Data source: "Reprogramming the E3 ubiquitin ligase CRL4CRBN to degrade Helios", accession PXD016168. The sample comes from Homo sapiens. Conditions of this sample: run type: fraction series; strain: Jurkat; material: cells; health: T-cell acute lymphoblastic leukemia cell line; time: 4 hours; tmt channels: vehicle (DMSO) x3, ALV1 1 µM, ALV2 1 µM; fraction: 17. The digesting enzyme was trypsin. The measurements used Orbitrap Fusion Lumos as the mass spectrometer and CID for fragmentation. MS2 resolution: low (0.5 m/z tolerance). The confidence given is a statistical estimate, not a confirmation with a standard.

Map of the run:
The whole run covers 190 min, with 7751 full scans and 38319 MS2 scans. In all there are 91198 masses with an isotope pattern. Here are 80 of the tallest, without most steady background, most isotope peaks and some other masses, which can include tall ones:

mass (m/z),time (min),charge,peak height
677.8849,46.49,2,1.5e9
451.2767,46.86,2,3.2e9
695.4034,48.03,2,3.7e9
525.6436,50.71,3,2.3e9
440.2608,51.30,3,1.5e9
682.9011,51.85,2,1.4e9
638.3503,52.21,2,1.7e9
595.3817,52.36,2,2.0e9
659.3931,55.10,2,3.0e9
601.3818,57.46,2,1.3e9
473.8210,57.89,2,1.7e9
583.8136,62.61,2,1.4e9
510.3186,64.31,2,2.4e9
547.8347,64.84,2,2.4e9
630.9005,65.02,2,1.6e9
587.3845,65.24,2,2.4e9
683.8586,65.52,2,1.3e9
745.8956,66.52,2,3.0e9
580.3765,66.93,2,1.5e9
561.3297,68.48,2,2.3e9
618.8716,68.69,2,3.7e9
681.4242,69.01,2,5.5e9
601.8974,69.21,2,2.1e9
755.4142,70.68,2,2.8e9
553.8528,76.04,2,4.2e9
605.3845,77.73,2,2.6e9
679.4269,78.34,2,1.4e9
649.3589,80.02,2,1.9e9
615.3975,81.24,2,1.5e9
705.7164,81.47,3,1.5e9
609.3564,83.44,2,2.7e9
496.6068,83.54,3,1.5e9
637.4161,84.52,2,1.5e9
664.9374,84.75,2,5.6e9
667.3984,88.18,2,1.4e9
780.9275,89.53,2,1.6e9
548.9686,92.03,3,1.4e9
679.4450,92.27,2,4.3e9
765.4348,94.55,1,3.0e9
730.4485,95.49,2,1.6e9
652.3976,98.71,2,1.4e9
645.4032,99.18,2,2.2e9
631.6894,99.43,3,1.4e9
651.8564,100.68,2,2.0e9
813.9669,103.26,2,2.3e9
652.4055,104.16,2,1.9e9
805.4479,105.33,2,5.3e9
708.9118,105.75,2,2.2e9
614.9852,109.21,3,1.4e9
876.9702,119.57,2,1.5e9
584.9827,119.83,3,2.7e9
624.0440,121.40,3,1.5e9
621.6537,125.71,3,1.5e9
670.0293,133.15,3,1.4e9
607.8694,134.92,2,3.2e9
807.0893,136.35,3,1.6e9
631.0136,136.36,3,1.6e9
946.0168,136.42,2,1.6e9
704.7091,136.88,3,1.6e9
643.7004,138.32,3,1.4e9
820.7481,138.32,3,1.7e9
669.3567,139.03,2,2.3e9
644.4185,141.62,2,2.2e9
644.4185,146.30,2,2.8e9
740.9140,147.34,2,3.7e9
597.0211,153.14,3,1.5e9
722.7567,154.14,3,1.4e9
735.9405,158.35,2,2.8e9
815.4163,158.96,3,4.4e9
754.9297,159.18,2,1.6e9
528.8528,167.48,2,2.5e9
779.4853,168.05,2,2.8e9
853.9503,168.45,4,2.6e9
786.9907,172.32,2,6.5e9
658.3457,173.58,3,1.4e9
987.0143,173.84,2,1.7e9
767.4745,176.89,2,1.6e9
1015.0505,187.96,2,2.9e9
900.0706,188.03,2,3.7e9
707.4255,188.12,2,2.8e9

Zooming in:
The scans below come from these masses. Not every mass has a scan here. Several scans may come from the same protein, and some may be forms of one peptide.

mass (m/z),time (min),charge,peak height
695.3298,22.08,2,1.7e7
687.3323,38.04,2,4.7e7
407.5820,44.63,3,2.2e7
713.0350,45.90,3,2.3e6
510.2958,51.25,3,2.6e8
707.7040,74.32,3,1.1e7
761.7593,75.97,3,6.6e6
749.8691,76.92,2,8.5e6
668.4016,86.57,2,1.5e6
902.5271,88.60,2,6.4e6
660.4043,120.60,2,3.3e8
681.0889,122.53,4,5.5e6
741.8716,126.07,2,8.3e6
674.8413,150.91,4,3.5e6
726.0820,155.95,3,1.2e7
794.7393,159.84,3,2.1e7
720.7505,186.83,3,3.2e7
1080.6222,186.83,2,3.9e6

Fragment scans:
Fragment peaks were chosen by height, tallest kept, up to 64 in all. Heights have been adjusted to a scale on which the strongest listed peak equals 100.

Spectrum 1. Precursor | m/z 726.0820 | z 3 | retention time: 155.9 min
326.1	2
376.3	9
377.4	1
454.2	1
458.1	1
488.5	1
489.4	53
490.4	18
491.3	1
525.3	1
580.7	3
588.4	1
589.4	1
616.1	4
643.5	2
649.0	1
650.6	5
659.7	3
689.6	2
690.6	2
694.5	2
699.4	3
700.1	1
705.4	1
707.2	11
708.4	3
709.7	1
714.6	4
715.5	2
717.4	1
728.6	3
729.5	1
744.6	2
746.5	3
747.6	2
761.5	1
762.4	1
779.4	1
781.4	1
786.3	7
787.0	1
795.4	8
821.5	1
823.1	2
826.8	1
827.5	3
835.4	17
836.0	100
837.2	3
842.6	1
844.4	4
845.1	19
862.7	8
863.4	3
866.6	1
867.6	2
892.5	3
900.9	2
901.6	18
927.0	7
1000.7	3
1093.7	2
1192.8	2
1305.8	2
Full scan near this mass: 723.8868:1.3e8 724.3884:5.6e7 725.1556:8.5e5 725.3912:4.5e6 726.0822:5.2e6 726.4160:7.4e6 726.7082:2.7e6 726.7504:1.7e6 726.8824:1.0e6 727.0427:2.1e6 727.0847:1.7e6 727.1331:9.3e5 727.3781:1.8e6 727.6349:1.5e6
Sequence: [+229.1629]-DM[+15.9949]GLVTPEAASLGTVIK[+229.1629]
Reliability: firm, 99%
Source protein: Cyclin-dependent kinase 12 (CDK12, Q9NYV4)
Fragment matches: 376.3 y1 +K[+229.1629] | 489.4 y2 +I | 746.5 y5 +GTV | 862.7 b6 | 616.1 b10++ | 744.6 b13++ +SLG | 900.9 b16++ +TVI | 728.6 y5-H2O | 1000.7 y8-NH3 | 699.4 y12-H2O++ | 707.2 b12-H2O++ | 835.4 b15-H2O++ | 377.4 y1 iso1 | 490.4 y2 iso1 | 729.5 y5-H2O iso1

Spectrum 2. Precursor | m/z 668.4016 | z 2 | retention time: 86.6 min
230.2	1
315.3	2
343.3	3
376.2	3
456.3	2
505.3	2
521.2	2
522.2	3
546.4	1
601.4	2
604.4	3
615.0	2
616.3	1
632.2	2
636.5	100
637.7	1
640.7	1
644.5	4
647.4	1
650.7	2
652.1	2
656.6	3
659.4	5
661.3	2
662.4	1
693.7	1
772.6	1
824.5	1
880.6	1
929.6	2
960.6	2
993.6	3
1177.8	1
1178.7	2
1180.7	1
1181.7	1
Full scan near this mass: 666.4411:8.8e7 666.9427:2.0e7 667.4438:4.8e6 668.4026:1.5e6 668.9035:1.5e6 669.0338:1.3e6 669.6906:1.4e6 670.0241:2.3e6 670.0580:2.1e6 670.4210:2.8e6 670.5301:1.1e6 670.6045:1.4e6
Sequence: [+229.1629]-ILM[+15.9949]EVEK[+229.1629]
Reliability: good, 90%
Source protein: Putative RNA-binding protein Luc7-like 1 (LUC7L, Q9NQ29)
Fragment matches: 376.2 y1 +K[+229.1629] | 505.3 y2 +E | 604.4 y3 +V | 993.6 y6 +LM[+15.9949]E | 343.3 b1 +[+229.1629]-I | 960.6 b6 | 659.4 parent-H2O++

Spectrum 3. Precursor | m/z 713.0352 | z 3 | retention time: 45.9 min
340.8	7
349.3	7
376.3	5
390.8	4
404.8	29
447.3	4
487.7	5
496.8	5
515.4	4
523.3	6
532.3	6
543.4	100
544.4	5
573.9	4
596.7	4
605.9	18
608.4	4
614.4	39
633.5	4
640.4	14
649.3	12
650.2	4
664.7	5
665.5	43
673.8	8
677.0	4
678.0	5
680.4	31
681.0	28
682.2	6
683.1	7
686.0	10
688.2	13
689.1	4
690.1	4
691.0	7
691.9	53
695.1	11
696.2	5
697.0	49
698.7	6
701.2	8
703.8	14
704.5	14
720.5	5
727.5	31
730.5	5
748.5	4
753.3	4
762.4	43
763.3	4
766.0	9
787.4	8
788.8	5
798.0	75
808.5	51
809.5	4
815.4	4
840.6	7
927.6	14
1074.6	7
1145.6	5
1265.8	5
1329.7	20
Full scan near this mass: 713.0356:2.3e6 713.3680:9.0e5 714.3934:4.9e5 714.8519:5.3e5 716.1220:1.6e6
Sequence: [+229.1629]-SPEHQPSAM[+15.9949]SLLAPPSSR
Reliability: firm, 99%
Source protein: Citron Rho-interacting kinase (CIT, O14578)
Fragment matches: 349.3 y3 +SSR | 614.4 y6 +APP | 727.5 y7 +L | 840.6 y8 +L | 927.6 y9 +S | 1074.6 y10 +M[+15.9949] | 1145.6 y11 +A | 1329.7 y13 +PS | 665.5 y13++ | 680.4 b4 | 340.8 b4++ | 808.5 b5 +Q | 404.8 b5++ | 496.8 b7++ +PS | 605.9 b9++ +AM[+15.9949] | 649.3 b10++ +S | 762.4 b12++ +LL | 640.4 b10-H2O++ | 697.0 b11-H2O++ | 515.4 a3 | 543.4 y5 or b3 | 798.0 y15++ or b13++ | 809.5 b5 iso1

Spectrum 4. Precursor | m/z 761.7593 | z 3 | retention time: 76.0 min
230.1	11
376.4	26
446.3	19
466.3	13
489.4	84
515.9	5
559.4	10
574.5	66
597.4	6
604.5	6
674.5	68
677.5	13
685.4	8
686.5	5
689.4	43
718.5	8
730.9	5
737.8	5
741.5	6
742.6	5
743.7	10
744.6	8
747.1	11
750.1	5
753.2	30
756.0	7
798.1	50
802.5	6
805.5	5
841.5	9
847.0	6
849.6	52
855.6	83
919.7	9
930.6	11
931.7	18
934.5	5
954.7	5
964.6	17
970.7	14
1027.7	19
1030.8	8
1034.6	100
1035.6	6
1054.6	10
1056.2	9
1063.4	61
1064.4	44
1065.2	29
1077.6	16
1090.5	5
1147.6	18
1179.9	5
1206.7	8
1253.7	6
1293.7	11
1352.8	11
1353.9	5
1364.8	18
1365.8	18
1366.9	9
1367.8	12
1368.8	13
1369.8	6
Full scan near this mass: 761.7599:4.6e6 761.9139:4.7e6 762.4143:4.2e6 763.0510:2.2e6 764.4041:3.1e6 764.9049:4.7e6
Sequence: [+229.1629]-NTEDLQC[+57.0215]YVK[+229.1629]PTK[+229.1629]
Reliability: firm, 99%
Source protein: Protein Jade-3 (JADE3, Q92613)
Fragment matches: 376.4 y1 +K[+229.1629] | 574.5 y3 +PT | 931.7 y4 +K[+229.1629] | 1030.8 y5 +V | 515.9 y5++ | 597.4 y6++ +Y | 677.5 y7++ +C[+57.0215] | 741.5 y8++ +Q | 798.1 y9++ +L | 970.7 y12++ +TED | 689.4 b4 | 802.5 b5 +L | 930.6 b6 +Q | 1090.5 b7 +C[+57.0215] | 1253.7 b8 +Y | 1352.8 b9 +V | 954.7 b12++ +K[+229.1629]PT | 855.6 y10++ or b10++ | 756.0 parent-H2O+++

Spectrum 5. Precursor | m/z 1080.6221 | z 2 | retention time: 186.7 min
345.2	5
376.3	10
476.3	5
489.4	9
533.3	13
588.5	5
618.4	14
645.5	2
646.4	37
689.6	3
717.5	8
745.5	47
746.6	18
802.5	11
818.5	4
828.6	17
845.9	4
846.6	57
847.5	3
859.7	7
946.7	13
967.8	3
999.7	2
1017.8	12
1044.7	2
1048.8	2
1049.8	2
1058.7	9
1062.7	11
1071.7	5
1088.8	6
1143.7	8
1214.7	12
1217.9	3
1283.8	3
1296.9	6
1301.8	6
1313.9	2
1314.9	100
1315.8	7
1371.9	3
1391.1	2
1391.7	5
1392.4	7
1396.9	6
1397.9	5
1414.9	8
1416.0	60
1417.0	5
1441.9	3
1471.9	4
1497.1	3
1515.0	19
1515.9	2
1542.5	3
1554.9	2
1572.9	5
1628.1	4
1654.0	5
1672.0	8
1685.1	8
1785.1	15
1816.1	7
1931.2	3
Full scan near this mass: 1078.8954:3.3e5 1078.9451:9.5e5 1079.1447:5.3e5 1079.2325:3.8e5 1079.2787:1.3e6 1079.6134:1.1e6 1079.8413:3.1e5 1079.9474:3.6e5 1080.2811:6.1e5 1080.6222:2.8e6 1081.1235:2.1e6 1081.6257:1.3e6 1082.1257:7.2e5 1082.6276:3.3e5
Relative to scan 1, this peptide measures about 15.99 Da lighter. Recurring here: that scan's y1, y2 and y5. Moved by the same mass: scan 1's b6 to 846.6.
Sequence: [+229.1629]-DMGLVTPEAASLGTVIK[+229.1629]
Reliability: firm, 99%
Source protein: Cyclin-dependent kinase 12 (CDK12, Q9NYV4)
Fragment matches: 376.3 y1 +K[+229.1629] | 489.4 y2 +I | 588.5 y3 +V | 689.6 y4 +T | 746.6 y5 +G | 859.7 y6 +L | 946.7 y7 +S | 1017.8 y8 +A | 1088.8 y9 +A | 1217.9 y10 +E | 1314.9 y11 +P | 1416.0 y12 +T | 1515.0 y13 +V | 1628.1 y14 +L | 1685.1 y15 +G | 1816.1 y16 +M | 345.2 b1 +[+229.1629]-D | 476.3 b2 +M | 533.3 b3 +G | 646.4 b4 +L | 745.5 b5 +V | 846.6 b6 +T | 1143.7 b9 +PEA | 1214.7 b10 +A | 1301.8 b11 +S | 1414.9 b12 +L | 1471.9 b13 +G | 1572.9 b14 +T | 1672.0 b15 +V | 1785.1 b16 +I | 999.7 y8-H2O | 1296.9 y11-H2O | 1497.1 y13-H2O | 828.6 b6-H2O | 1283.8 b11-H2O | 1396.9 b12-H2O | 1554.9 b14-H2O | 1654.0 b15-H2O | 618.4 a4 | 717.5 a5 | 818.5 a6 | 1044.7 a8 | 847.5 b6 iso1 | 1315.8 y11 iso1 | 1417.0 y12 iso1 | 1515.9 y13 iso1

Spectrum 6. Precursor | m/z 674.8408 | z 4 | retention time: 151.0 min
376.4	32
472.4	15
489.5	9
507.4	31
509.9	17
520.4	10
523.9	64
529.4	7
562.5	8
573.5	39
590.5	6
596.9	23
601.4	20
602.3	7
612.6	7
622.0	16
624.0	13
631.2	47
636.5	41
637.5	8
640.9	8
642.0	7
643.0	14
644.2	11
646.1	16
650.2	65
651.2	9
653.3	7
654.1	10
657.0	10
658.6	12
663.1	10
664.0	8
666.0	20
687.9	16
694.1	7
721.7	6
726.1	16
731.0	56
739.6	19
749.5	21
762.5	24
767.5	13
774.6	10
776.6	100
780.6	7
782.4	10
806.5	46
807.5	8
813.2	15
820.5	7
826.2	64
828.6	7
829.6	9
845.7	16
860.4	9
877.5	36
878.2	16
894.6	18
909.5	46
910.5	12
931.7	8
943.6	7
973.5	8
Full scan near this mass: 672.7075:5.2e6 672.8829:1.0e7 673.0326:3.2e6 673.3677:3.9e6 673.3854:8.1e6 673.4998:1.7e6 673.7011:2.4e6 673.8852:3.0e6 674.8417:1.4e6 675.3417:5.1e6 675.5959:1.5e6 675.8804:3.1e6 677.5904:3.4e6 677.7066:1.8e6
Sequence: [+229.1629]-SC[+57.0215]ITAFHVTC[+57.0215]AFEHGLEMK[+229.1629]
Reliability: firm, 99%
Source protein: Protein Jade-3 (JADE3, Q92613)
Fragment matches: 376.4 y1 +K[+229.1629] | 507.4 y2 +M | 636.5 y3 +E | 749.5 y4 +L | 806.5 y5 +G | 943.6 y6 +H | 472.4 y6++ | 726.1 y10++ | 776.6 y11++ +T | 826.2 y12++ +V | 894.6 y13++ +H | 590.5 b3 +[+229.1629]-SC[+57.0215]I | 762.5 b5 +TA | 909.5 b6 +F | 523.9 b7++ +H | 573.5 b8++ +V | 624.0 b9++ +T | 739.6 b11++ +C[+57.0215]A | 813.2 b12++ +F | 877.5 b13++ +E | 631.2 b14+++ +H | 650.2 b15+++ +G | 562.5 a3 | 646.1 y9++ or y14+++ | 637.5 y3 iso1 | 807.5 y5 iso1 | 910.5 b6 iso1

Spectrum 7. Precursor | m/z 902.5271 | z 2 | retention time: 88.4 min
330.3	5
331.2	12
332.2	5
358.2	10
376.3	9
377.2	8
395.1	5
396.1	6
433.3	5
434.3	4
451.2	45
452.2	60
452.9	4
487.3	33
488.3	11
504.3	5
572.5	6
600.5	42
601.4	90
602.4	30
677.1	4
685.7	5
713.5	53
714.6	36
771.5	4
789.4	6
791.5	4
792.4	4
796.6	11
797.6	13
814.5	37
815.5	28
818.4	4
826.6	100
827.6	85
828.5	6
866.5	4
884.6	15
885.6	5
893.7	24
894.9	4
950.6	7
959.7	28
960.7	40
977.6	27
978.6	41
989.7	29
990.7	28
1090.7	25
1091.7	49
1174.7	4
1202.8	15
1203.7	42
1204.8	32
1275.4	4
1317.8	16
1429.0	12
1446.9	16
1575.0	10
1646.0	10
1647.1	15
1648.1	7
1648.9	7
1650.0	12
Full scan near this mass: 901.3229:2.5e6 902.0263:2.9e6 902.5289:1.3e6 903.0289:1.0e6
Sequence: [+229.1629]-QELITYPQPQK[+229.1629] picked at isotope +1
Reliability: good, 95%
Source protein: RNA-binding protein 6 (RBM6, P78332)
Fragment matches: 376.3 y1 +K[+229.1629] | 504.3 y2 +Q | 601.4 y3 +P | 826.6 y5 +PQ | 989.7 y6 +Y | 1090.7 y7 +T | 1203.7 y8 +I | 358.2 b1 +[+229.1629]-Q | 487.3 b2 +E | 600.5 b3 +L | 713.5 b4 +I | 814.5 b5 +T | 977.6 b6 +Y | 1202.8 b8 +PQ | 796.6 b5-H2O | 797.6 b5-NH3 | 959.7 b6-H2O | 330.3 a1 | 572.5 a3 | 1174.7 a8 | 488.3 b2 iso1 | 602.4 y3 iso1 | 1204.8 y8 iso1

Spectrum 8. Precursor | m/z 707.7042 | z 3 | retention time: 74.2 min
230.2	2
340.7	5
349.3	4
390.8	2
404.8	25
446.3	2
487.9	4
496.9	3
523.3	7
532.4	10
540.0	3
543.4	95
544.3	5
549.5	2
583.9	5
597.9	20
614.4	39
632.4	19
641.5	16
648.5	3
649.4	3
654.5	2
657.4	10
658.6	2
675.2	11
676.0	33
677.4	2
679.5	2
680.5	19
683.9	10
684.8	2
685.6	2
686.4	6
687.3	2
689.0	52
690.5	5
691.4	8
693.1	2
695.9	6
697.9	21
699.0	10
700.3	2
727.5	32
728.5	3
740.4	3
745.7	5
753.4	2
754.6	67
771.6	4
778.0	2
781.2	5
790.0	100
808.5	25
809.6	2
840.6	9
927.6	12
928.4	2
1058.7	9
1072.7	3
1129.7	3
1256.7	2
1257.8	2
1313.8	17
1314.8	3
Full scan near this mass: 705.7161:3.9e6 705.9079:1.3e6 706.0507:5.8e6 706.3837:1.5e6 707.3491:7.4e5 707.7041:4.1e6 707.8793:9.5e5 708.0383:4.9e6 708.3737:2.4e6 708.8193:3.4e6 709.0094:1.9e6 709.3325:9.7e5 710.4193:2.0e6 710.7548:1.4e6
Relative to scan 3, the neutral mass is about 15.99 Da lighter. The peaks in common include scan 3's b5, b5++, b7++, y3, y6, y7, y8 and y9. Shifted by that mass, divided by the ion's charge: that scan's b9++ to 597.9, b10++ to 641.5, b12++ to 754.6, y10 to 1058.7, y11 to 1129.7.
Sequence: [+229.1629]-SPEHQPSAMSLLAPPSSR
Reliability: firm, 99%
Source protein: Citron Rho-interacting kinase (CIT, O14578)
Fragment matches: 349.3 y3 +SSR | 446.3 y4 +P | 614.4 y6 +AP | 727.5 y7 +L | 840.6 y8 +L | 927.6 y9 +S | 1058.7 y10 +M | 1129.7 y11 +A | 1313.8 y13 +PS | 657.4 y13++ | 680.5 b4 | 340.7 b4++ | 808.5 b5 +Q | 404.8 b5++ | 496.9 b7++ +PS | 532.4 b8++ +A | 597.9 b9++ +M | 641.5 b10++ +S | 697.9 b11++ +L | 754.6 b12++ +L | 648.5 y13-H2O++ | 632.4 b10-H2O++ | 689.0 b11-H2O++ | 543.4 y5 or b3 | 790.0 y15++ or b13++ | 728.5 y7 iso1 | 809.6 b5 iso1 | 928.4 y9 iso1 | 1314.8 y13 iso1

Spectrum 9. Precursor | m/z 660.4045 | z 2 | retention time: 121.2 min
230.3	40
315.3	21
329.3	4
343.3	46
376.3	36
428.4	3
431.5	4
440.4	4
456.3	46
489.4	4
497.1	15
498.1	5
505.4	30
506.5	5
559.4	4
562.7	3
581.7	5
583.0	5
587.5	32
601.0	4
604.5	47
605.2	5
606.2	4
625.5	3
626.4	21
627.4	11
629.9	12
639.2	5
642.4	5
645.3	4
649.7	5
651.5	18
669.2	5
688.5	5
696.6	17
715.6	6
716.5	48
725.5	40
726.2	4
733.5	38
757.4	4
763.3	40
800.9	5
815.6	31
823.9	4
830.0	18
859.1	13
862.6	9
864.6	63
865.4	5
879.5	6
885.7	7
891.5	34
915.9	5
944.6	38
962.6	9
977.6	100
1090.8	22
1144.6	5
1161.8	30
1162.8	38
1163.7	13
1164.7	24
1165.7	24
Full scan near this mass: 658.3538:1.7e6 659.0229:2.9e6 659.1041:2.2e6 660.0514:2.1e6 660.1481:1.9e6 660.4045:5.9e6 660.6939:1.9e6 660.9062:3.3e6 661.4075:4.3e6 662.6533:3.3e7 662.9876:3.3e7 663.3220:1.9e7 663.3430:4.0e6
Compared with scan 2, this peptide measures about 15.99 Da lighter. Shared peaks include that scan's b1, y1, y2 and y3. Shifted by that mass: that scan's b6 to 944.6, y6 to 977.6.
Sequence: [+229.1629]-ILMEVEK[+229.1629]
Reliability: firm, 99%
Source protein: Putative RNA-binding protein Luc7-like 1 (LUC7L, Q9NQ29)
Fragment matches: 376.3 y1 +K[+229.1629] | 505.4 y2 +E | 604.5 y3 +V | 733.5 y4 +E | 864.6 y5 +M | 977.6 y6 +L | 489.4 y6++ | 343.3 b1 +[+229.1629]-I | 456.3 b2 +L | 587.5 b3 +M | 716.5 b4 +E | 815.6 b5 +V | 944.6 b6 +E | 715.6 y4-H2O | 315.3 a1 | 428.4 a2 | 559.4 a3 | 688.5 a4 | 651.5 parent-H2O++ | 506.5 y2 iso1 | 865.4 y5 iso1

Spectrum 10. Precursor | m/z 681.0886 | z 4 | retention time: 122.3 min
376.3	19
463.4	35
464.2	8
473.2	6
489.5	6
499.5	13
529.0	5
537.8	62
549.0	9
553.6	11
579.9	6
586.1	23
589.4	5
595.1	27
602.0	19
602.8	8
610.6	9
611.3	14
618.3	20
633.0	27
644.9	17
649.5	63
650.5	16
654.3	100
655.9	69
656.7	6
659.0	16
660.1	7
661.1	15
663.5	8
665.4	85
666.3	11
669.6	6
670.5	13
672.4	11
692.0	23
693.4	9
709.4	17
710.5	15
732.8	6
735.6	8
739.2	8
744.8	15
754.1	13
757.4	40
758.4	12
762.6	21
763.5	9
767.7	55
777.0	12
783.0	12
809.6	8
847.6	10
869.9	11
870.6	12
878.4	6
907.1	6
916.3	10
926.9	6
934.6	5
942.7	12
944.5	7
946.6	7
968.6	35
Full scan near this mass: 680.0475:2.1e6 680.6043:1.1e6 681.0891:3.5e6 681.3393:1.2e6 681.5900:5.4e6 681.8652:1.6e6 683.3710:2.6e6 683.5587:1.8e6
Sequence: [+229.1629]-M[+15.9949]APPDLPHWQDC[+57.0215]HELWSK[+229.1629]
Reliability: firm, 99%
Source protein: Cyclin-dependent kinase 12 (CDK12, Q9NYV4)
Fragment matches: 376.3 y1 +K[+229.1629] | 463.4 y2 +S | 649.5 y3 +W | 762.6 y4 +L | 809.6 y10++ | 655.9 y13+++ +LPH | 757.4 b5 | 870.6 b6 +L | 767.7 b11++ | 847.6 b12++ +C[+57.0215] | 654.3 b14+++ +HE | 907.1 b13-H2O++ | 464.2 y2 iso1 | 650.5 y3 iso1 | 758.4 b5 iso1 | 763.5 y4 iso1

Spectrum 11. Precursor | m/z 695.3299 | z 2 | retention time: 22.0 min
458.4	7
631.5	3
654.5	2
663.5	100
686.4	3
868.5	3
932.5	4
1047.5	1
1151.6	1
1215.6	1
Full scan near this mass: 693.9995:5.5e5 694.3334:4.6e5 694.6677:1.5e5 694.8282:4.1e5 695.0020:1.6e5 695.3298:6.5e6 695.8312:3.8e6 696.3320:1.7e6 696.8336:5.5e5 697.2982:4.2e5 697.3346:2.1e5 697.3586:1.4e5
Sequence: [+229.1629]-LDGSM[+15.9949]SYSER
Reliability: good, 90%
Source protein: Lymphoid-specific helicase (HELLS, Q9NRZ9)
Fragment matches: 932.5 y8 | 1047.5 y9 +D | 458.4 b2 +[+229.1629]-LD | 1215.6 b9 | 686.4 parent-H2O++

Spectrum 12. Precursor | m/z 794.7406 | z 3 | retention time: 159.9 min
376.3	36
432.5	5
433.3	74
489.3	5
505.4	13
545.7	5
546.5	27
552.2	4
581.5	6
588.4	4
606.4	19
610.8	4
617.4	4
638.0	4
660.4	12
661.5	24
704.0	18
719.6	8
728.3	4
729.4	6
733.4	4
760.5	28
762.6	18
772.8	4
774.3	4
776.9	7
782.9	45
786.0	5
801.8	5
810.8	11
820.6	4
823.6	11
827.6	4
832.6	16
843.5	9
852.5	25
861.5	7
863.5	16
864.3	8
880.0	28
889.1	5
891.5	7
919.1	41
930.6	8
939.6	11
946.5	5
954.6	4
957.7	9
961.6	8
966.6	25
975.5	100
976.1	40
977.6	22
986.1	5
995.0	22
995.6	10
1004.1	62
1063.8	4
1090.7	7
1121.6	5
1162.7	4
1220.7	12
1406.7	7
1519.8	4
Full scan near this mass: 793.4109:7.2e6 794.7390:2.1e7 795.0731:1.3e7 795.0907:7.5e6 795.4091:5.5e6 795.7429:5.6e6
Sequence: HTDVQFYTEVGEITTDLGK[+229.1629]
Reliability: firm, 99%
Source protein: FACT complex subunit SPT16 (SUPT16H, Q9Y5B9)
Fragment matches: 376.3 y1 +K[+229.1629] | 433.3 y2 +G | 546.5 y3 +L | 661.5 y4 +D | 762.6 y5 +T | 863.5 y6 +T | 432.5 y6++ | 1162.7 y9 +GEI | 728.3 b6 | 891.5 b7 +Y | 1121.6 b9 +TE | 1220.7 b10 +V | 610.8 b10++ | 1406.7 b12 +GE | 704.0 b12++ | 1519.8 b13 +I | 760.5 b13++ | 810.8 b14++ +T | 861.5 b15++ +T | 919.1 b16++ +D | 975.5 b17++ +L | 1004.1 b18++ +G | 852.5 b15-H2O++ | 966.6 b17-H2O++ | 995.0 b18-H2O++

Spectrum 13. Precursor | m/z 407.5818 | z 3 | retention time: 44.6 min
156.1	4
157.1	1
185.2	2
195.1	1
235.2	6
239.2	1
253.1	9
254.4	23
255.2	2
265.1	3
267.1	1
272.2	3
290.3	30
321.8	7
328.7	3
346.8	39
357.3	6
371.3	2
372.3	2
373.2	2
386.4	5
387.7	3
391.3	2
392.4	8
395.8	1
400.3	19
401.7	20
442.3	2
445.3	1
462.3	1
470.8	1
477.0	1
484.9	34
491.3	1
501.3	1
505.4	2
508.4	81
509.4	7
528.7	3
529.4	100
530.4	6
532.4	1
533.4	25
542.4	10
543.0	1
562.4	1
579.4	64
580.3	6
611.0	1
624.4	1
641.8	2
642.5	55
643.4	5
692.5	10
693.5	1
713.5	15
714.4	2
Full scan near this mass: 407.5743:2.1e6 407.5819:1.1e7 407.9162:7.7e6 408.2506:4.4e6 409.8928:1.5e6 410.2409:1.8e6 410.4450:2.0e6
Sequence: [+229.1629]-GIELAVRPH
Reliability: firm, 99%
Source protein: Zinc phosphodiesterase ELAC protein 2 (ELAC2, Q9BQ52)
Fragment matches: 156.1 y1 +H | 253.1 y2 +P | 508.4 y4 +VR | 579.4 y5 +A | 290.3 y5++ | 692.5 y6 +L | 346.8 y6++ | 400.3 b2 +[+229.1629]-GI | 529.4 b3 +E | 642.5 b4 +L | 321.8 b4++ | 713.5 b5 +A | 357.3 b5++ | 484.9 b7++ +VR | 533.4 b8++ +P | 235.2 y2-H2O | 391.3 y3-H2O | 392.4 y3-NH3 | 401.7 parent-H2O+++ | 509.4 y4 iso1 | 530.4 b3 iso1 | 580.3 y5 iso1 | 643.4 b4 iso1 | 693.5 y6 iso1 | 714.4 b5 iso1

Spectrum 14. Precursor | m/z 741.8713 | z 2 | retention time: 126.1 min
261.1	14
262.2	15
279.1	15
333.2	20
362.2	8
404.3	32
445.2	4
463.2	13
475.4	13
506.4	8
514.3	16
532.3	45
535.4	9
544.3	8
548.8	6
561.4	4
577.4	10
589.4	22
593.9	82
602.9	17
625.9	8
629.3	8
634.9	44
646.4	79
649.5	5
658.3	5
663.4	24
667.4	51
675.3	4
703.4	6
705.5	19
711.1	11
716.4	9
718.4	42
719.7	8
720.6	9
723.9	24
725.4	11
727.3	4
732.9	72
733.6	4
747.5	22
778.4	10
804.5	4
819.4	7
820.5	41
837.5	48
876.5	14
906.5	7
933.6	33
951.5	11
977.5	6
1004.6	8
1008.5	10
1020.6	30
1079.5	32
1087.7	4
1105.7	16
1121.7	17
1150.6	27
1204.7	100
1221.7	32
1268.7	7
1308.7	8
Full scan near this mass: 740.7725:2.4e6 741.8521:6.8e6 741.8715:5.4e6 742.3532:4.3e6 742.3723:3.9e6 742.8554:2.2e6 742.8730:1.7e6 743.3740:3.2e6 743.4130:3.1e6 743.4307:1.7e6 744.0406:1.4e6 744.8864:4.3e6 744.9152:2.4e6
Sequence: [+229.1629]-YLAGADPSTVEM
Reliability: firm, 99%
Source protein: FACT complex subunit SPT16 (SUPT16H, Q9Y5B9)
Fragment matches: 279.1 y2 +EM | 663.4 y6 | 778.4 y7 +D | 906.5 y9 +GA | 977.5 y10 +A | 506.4 b2 +[+229.1629]-YL | 577.4 b3 +A | 705.5 b5 +GA | 820.5 b6 +D | 1004.6 b8 +PS | 1105.7 b9 +T | 1204.7 b10 +V | 261.1 y2-H2O | 262.2 y2-NH3 | 1087.7 b9-H2O | 732.9 parent-H2O++

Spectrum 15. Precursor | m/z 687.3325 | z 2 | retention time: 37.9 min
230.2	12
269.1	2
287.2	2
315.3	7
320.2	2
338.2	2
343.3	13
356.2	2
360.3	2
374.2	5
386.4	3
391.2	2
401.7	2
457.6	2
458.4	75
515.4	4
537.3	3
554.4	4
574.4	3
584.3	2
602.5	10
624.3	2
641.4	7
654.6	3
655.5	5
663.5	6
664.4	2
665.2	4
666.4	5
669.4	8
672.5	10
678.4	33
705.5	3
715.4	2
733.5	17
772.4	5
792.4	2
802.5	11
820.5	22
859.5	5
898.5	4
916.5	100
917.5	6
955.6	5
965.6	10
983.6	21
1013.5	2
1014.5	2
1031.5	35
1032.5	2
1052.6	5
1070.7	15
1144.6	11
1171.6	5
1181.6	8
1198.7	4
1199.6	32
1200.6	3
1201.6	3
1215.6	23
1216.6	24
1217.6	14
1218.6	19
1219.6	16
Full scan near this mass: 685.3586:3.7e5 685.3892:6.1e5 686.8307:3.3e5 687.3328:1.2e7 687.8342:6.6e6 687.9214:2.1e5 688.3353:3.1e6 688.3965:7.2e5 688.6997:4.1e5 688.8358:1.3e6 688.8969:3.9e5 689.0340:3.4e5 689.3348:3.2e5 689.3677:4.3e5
Relative to scan 11, the neutral mass is about 15.99 Da lighter. Recurring here: that scan's b2. Shifted by that mass: that scan's b9 to 1199.6, y8 to 916.5, y9 to 1031.5.
Sequence: [+229.1629]-LDGSMSYSER
Reliability: firm, 99%
Source protein: Lymphoid-specific helicase (HELLS, Q9NRZ9)
Fragment matches: 391.2 y3 +SER | 554.4 y4 +Y | 641.4 y5 +S | 772.4 y6 +M | 859.5 y7 +S | 916.5 y8 +G | 1031.5 y9 +D | 343.3 b1 +[+229.1629]-L | 458.4 b2 +D | 515.4 b3 +G | 602.5 b4 +S | 733.5 b5 +M | 820.5 b6 +S | 983.6 b7 +Y | 1070.7 b8 +S | 1199.6 b9 +E | 287.2 y2-NH3 | 374.2 y3-NH3 | 537.3 y4-NH3 | 624.3 y5-NH3 | 898.5 y8-H2O | 1013.5 y9-H2O | 802.5 b6-H2O | 965.6 b7-H2O | 1052.6 b8-H2O | 1181.6 b9-H2O | 315.3 a1 | 574.4 a4 | 705.5 a5 | 955.6 a7 | 1171.6 a9 | 678.4 parent-H2O++ | 917.5 y8 iso1 | 1032.5 y9 iso1 | 1200.6 b9 iso1

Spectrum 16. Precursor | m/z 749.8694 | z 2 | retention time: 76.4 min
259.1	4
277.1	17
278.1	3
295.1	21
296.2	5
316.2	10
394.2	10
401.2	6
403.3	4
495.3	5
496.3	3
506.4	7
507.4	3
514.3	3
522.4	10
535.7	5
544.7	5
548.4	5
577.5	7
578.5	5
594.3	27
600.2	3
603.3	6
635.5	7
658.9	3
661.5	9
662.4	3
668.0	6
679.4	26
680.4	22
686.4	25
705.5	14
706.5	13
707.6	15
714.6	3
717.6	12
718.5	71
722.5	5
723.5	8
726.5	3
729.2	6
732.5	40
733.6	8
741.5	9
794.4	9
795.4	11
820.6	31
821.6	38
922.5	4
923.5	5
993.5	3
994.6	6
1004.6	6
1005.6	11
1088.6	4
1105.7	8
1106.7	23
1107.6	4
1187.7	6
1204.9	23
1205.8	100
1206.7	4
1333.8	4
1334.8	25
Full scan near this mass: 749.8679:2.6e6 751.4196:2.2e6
Relative to scan 14, the neutral mass is about 16.00 Da heavier. Shared peaks include that scan's b2, b3, b5, b6, b8, b9 and b10. Moved by the same mass: that scan's y2 to 295.1, y6 to 679.4, y7 to 794.4, y9 to 922.5, y10 to 993.5.
Sequence: [+229.1629]-YLAGADPSTVEM[+15.9949]
Reliability: firm, 99%
Source protein: FACT complex subunit SPT16 (SUPT16H, Q9Y5B9)
Fragment matches: 295.1 y2 +EM[+15.9949] | 394.2 y3 +V | 495.3 y4 +T | 679.4 y6 +PS | 794.4 y7 +D | 922.5 y9 +GA | 993.5 y10 +A | 1106.7 y11 +L | 506.4 b2 +[+229.1629]-YL | 577.5 b3 +A | 705.5 b5 +GA | 820.6 b6 +D | 1004.6 b8 +PS | 1105.7 b9 +T | 1204.9 b10 +V | 1333.8 b11 +E | 277.1 y2-H2O | 1088.6 y11-H2O | 1187.7 b10-NH3 | 507.4 b2 iso1 | 1107.6 y11 iso1

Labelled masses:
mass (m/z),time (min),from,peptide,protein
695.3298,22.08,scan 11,[+229.1629]-LDGSM[+15.9949]SYSER,HELLS
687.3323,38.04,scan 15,[+229.1629]-LDGSMSYSER,HELLS
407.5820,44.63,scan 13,[+229.1629]-GIELAVRPH,ELAC2
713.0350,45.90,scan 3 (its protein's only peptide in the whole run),[+229.1629]-SPEHQPSAM[+15.9949]SLLAPPSSR,CIT (rests on one peptide)
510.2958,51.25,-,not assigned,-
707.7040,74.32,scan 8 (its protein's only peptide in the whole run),[+229.1629]-SPEHQPSAMSLLAPPSSR,CIT (rests on one peptide)
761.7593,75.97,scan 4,[+229.1629]-NTEDLQC[+57.0215]YVK[+229.1629]PTK[+229.1629],JADE3
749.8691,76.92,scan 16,[+229.1629]-YLAGADPSTVEM[+15.9949],SUPT16H
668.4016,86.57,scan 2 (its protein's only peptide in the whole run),[+229.1629]-ILM[+15.9949]EVEK[+229.1629],LUC7L (rests on one peptide)
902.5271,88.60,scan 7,[+229.1629]-QELITYPQPQK[+229.1629] picked at isotope +1,RBM6
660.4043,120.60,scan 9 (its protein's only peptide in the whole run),[+229.1629]-ILMEVEK[+229.1629],LUC7L (rests on one peptide)
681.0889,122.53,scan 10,[+229.1629]-M[+15.9949]APPDLPHWQDC[+57.0215]HELWSK[+229.1629],CDK12
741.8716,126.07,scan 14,[+229.1629]-YLAGADPSTVEM,SUPT16H
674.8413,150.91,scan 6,[+229.1629]-SC[+57.0215]ITAFHVTC[+57.0215]AFEHGLEMK[+229.1629],JADE3
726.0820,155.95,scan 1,[+229.1629]-DM[+15.9949]GLVTPEAASLGTVIK[+229.1629],CDK12
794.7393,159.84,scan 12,HTDVQFYTEVGEITTDLGK[+229.1629],SUPT16H
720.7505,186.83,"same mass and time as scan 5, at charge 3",[+229.1629]-DMGLVTPEAASLGTVIK[+229.1629],CDK12
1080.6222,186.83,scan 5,[+229.1629]-DMGLVTPEAASLGTVIK[+229.1629],CDK12

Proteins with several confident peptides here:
- Scans 1, 5 and 10: 2 peptides of Cyclin-dependent kinase 12 (CDK12, Q9NYV4). These scans cover residues 52-68 and 1028-1045 of its 1490 residues.
- Scans 4 and 6: 2 peptides of Protein Jade-3 (JADE3, Q92613). These scans cover residues 329-347 and 726-738 of its 823 residues.
- Scans 12, 14 and 16: 2 peptides of FACT complex subunit SPT16 (SUPT16H, Q9Y5B9). These scans cover residues 230-241 and 735-753 of its 1047 residues.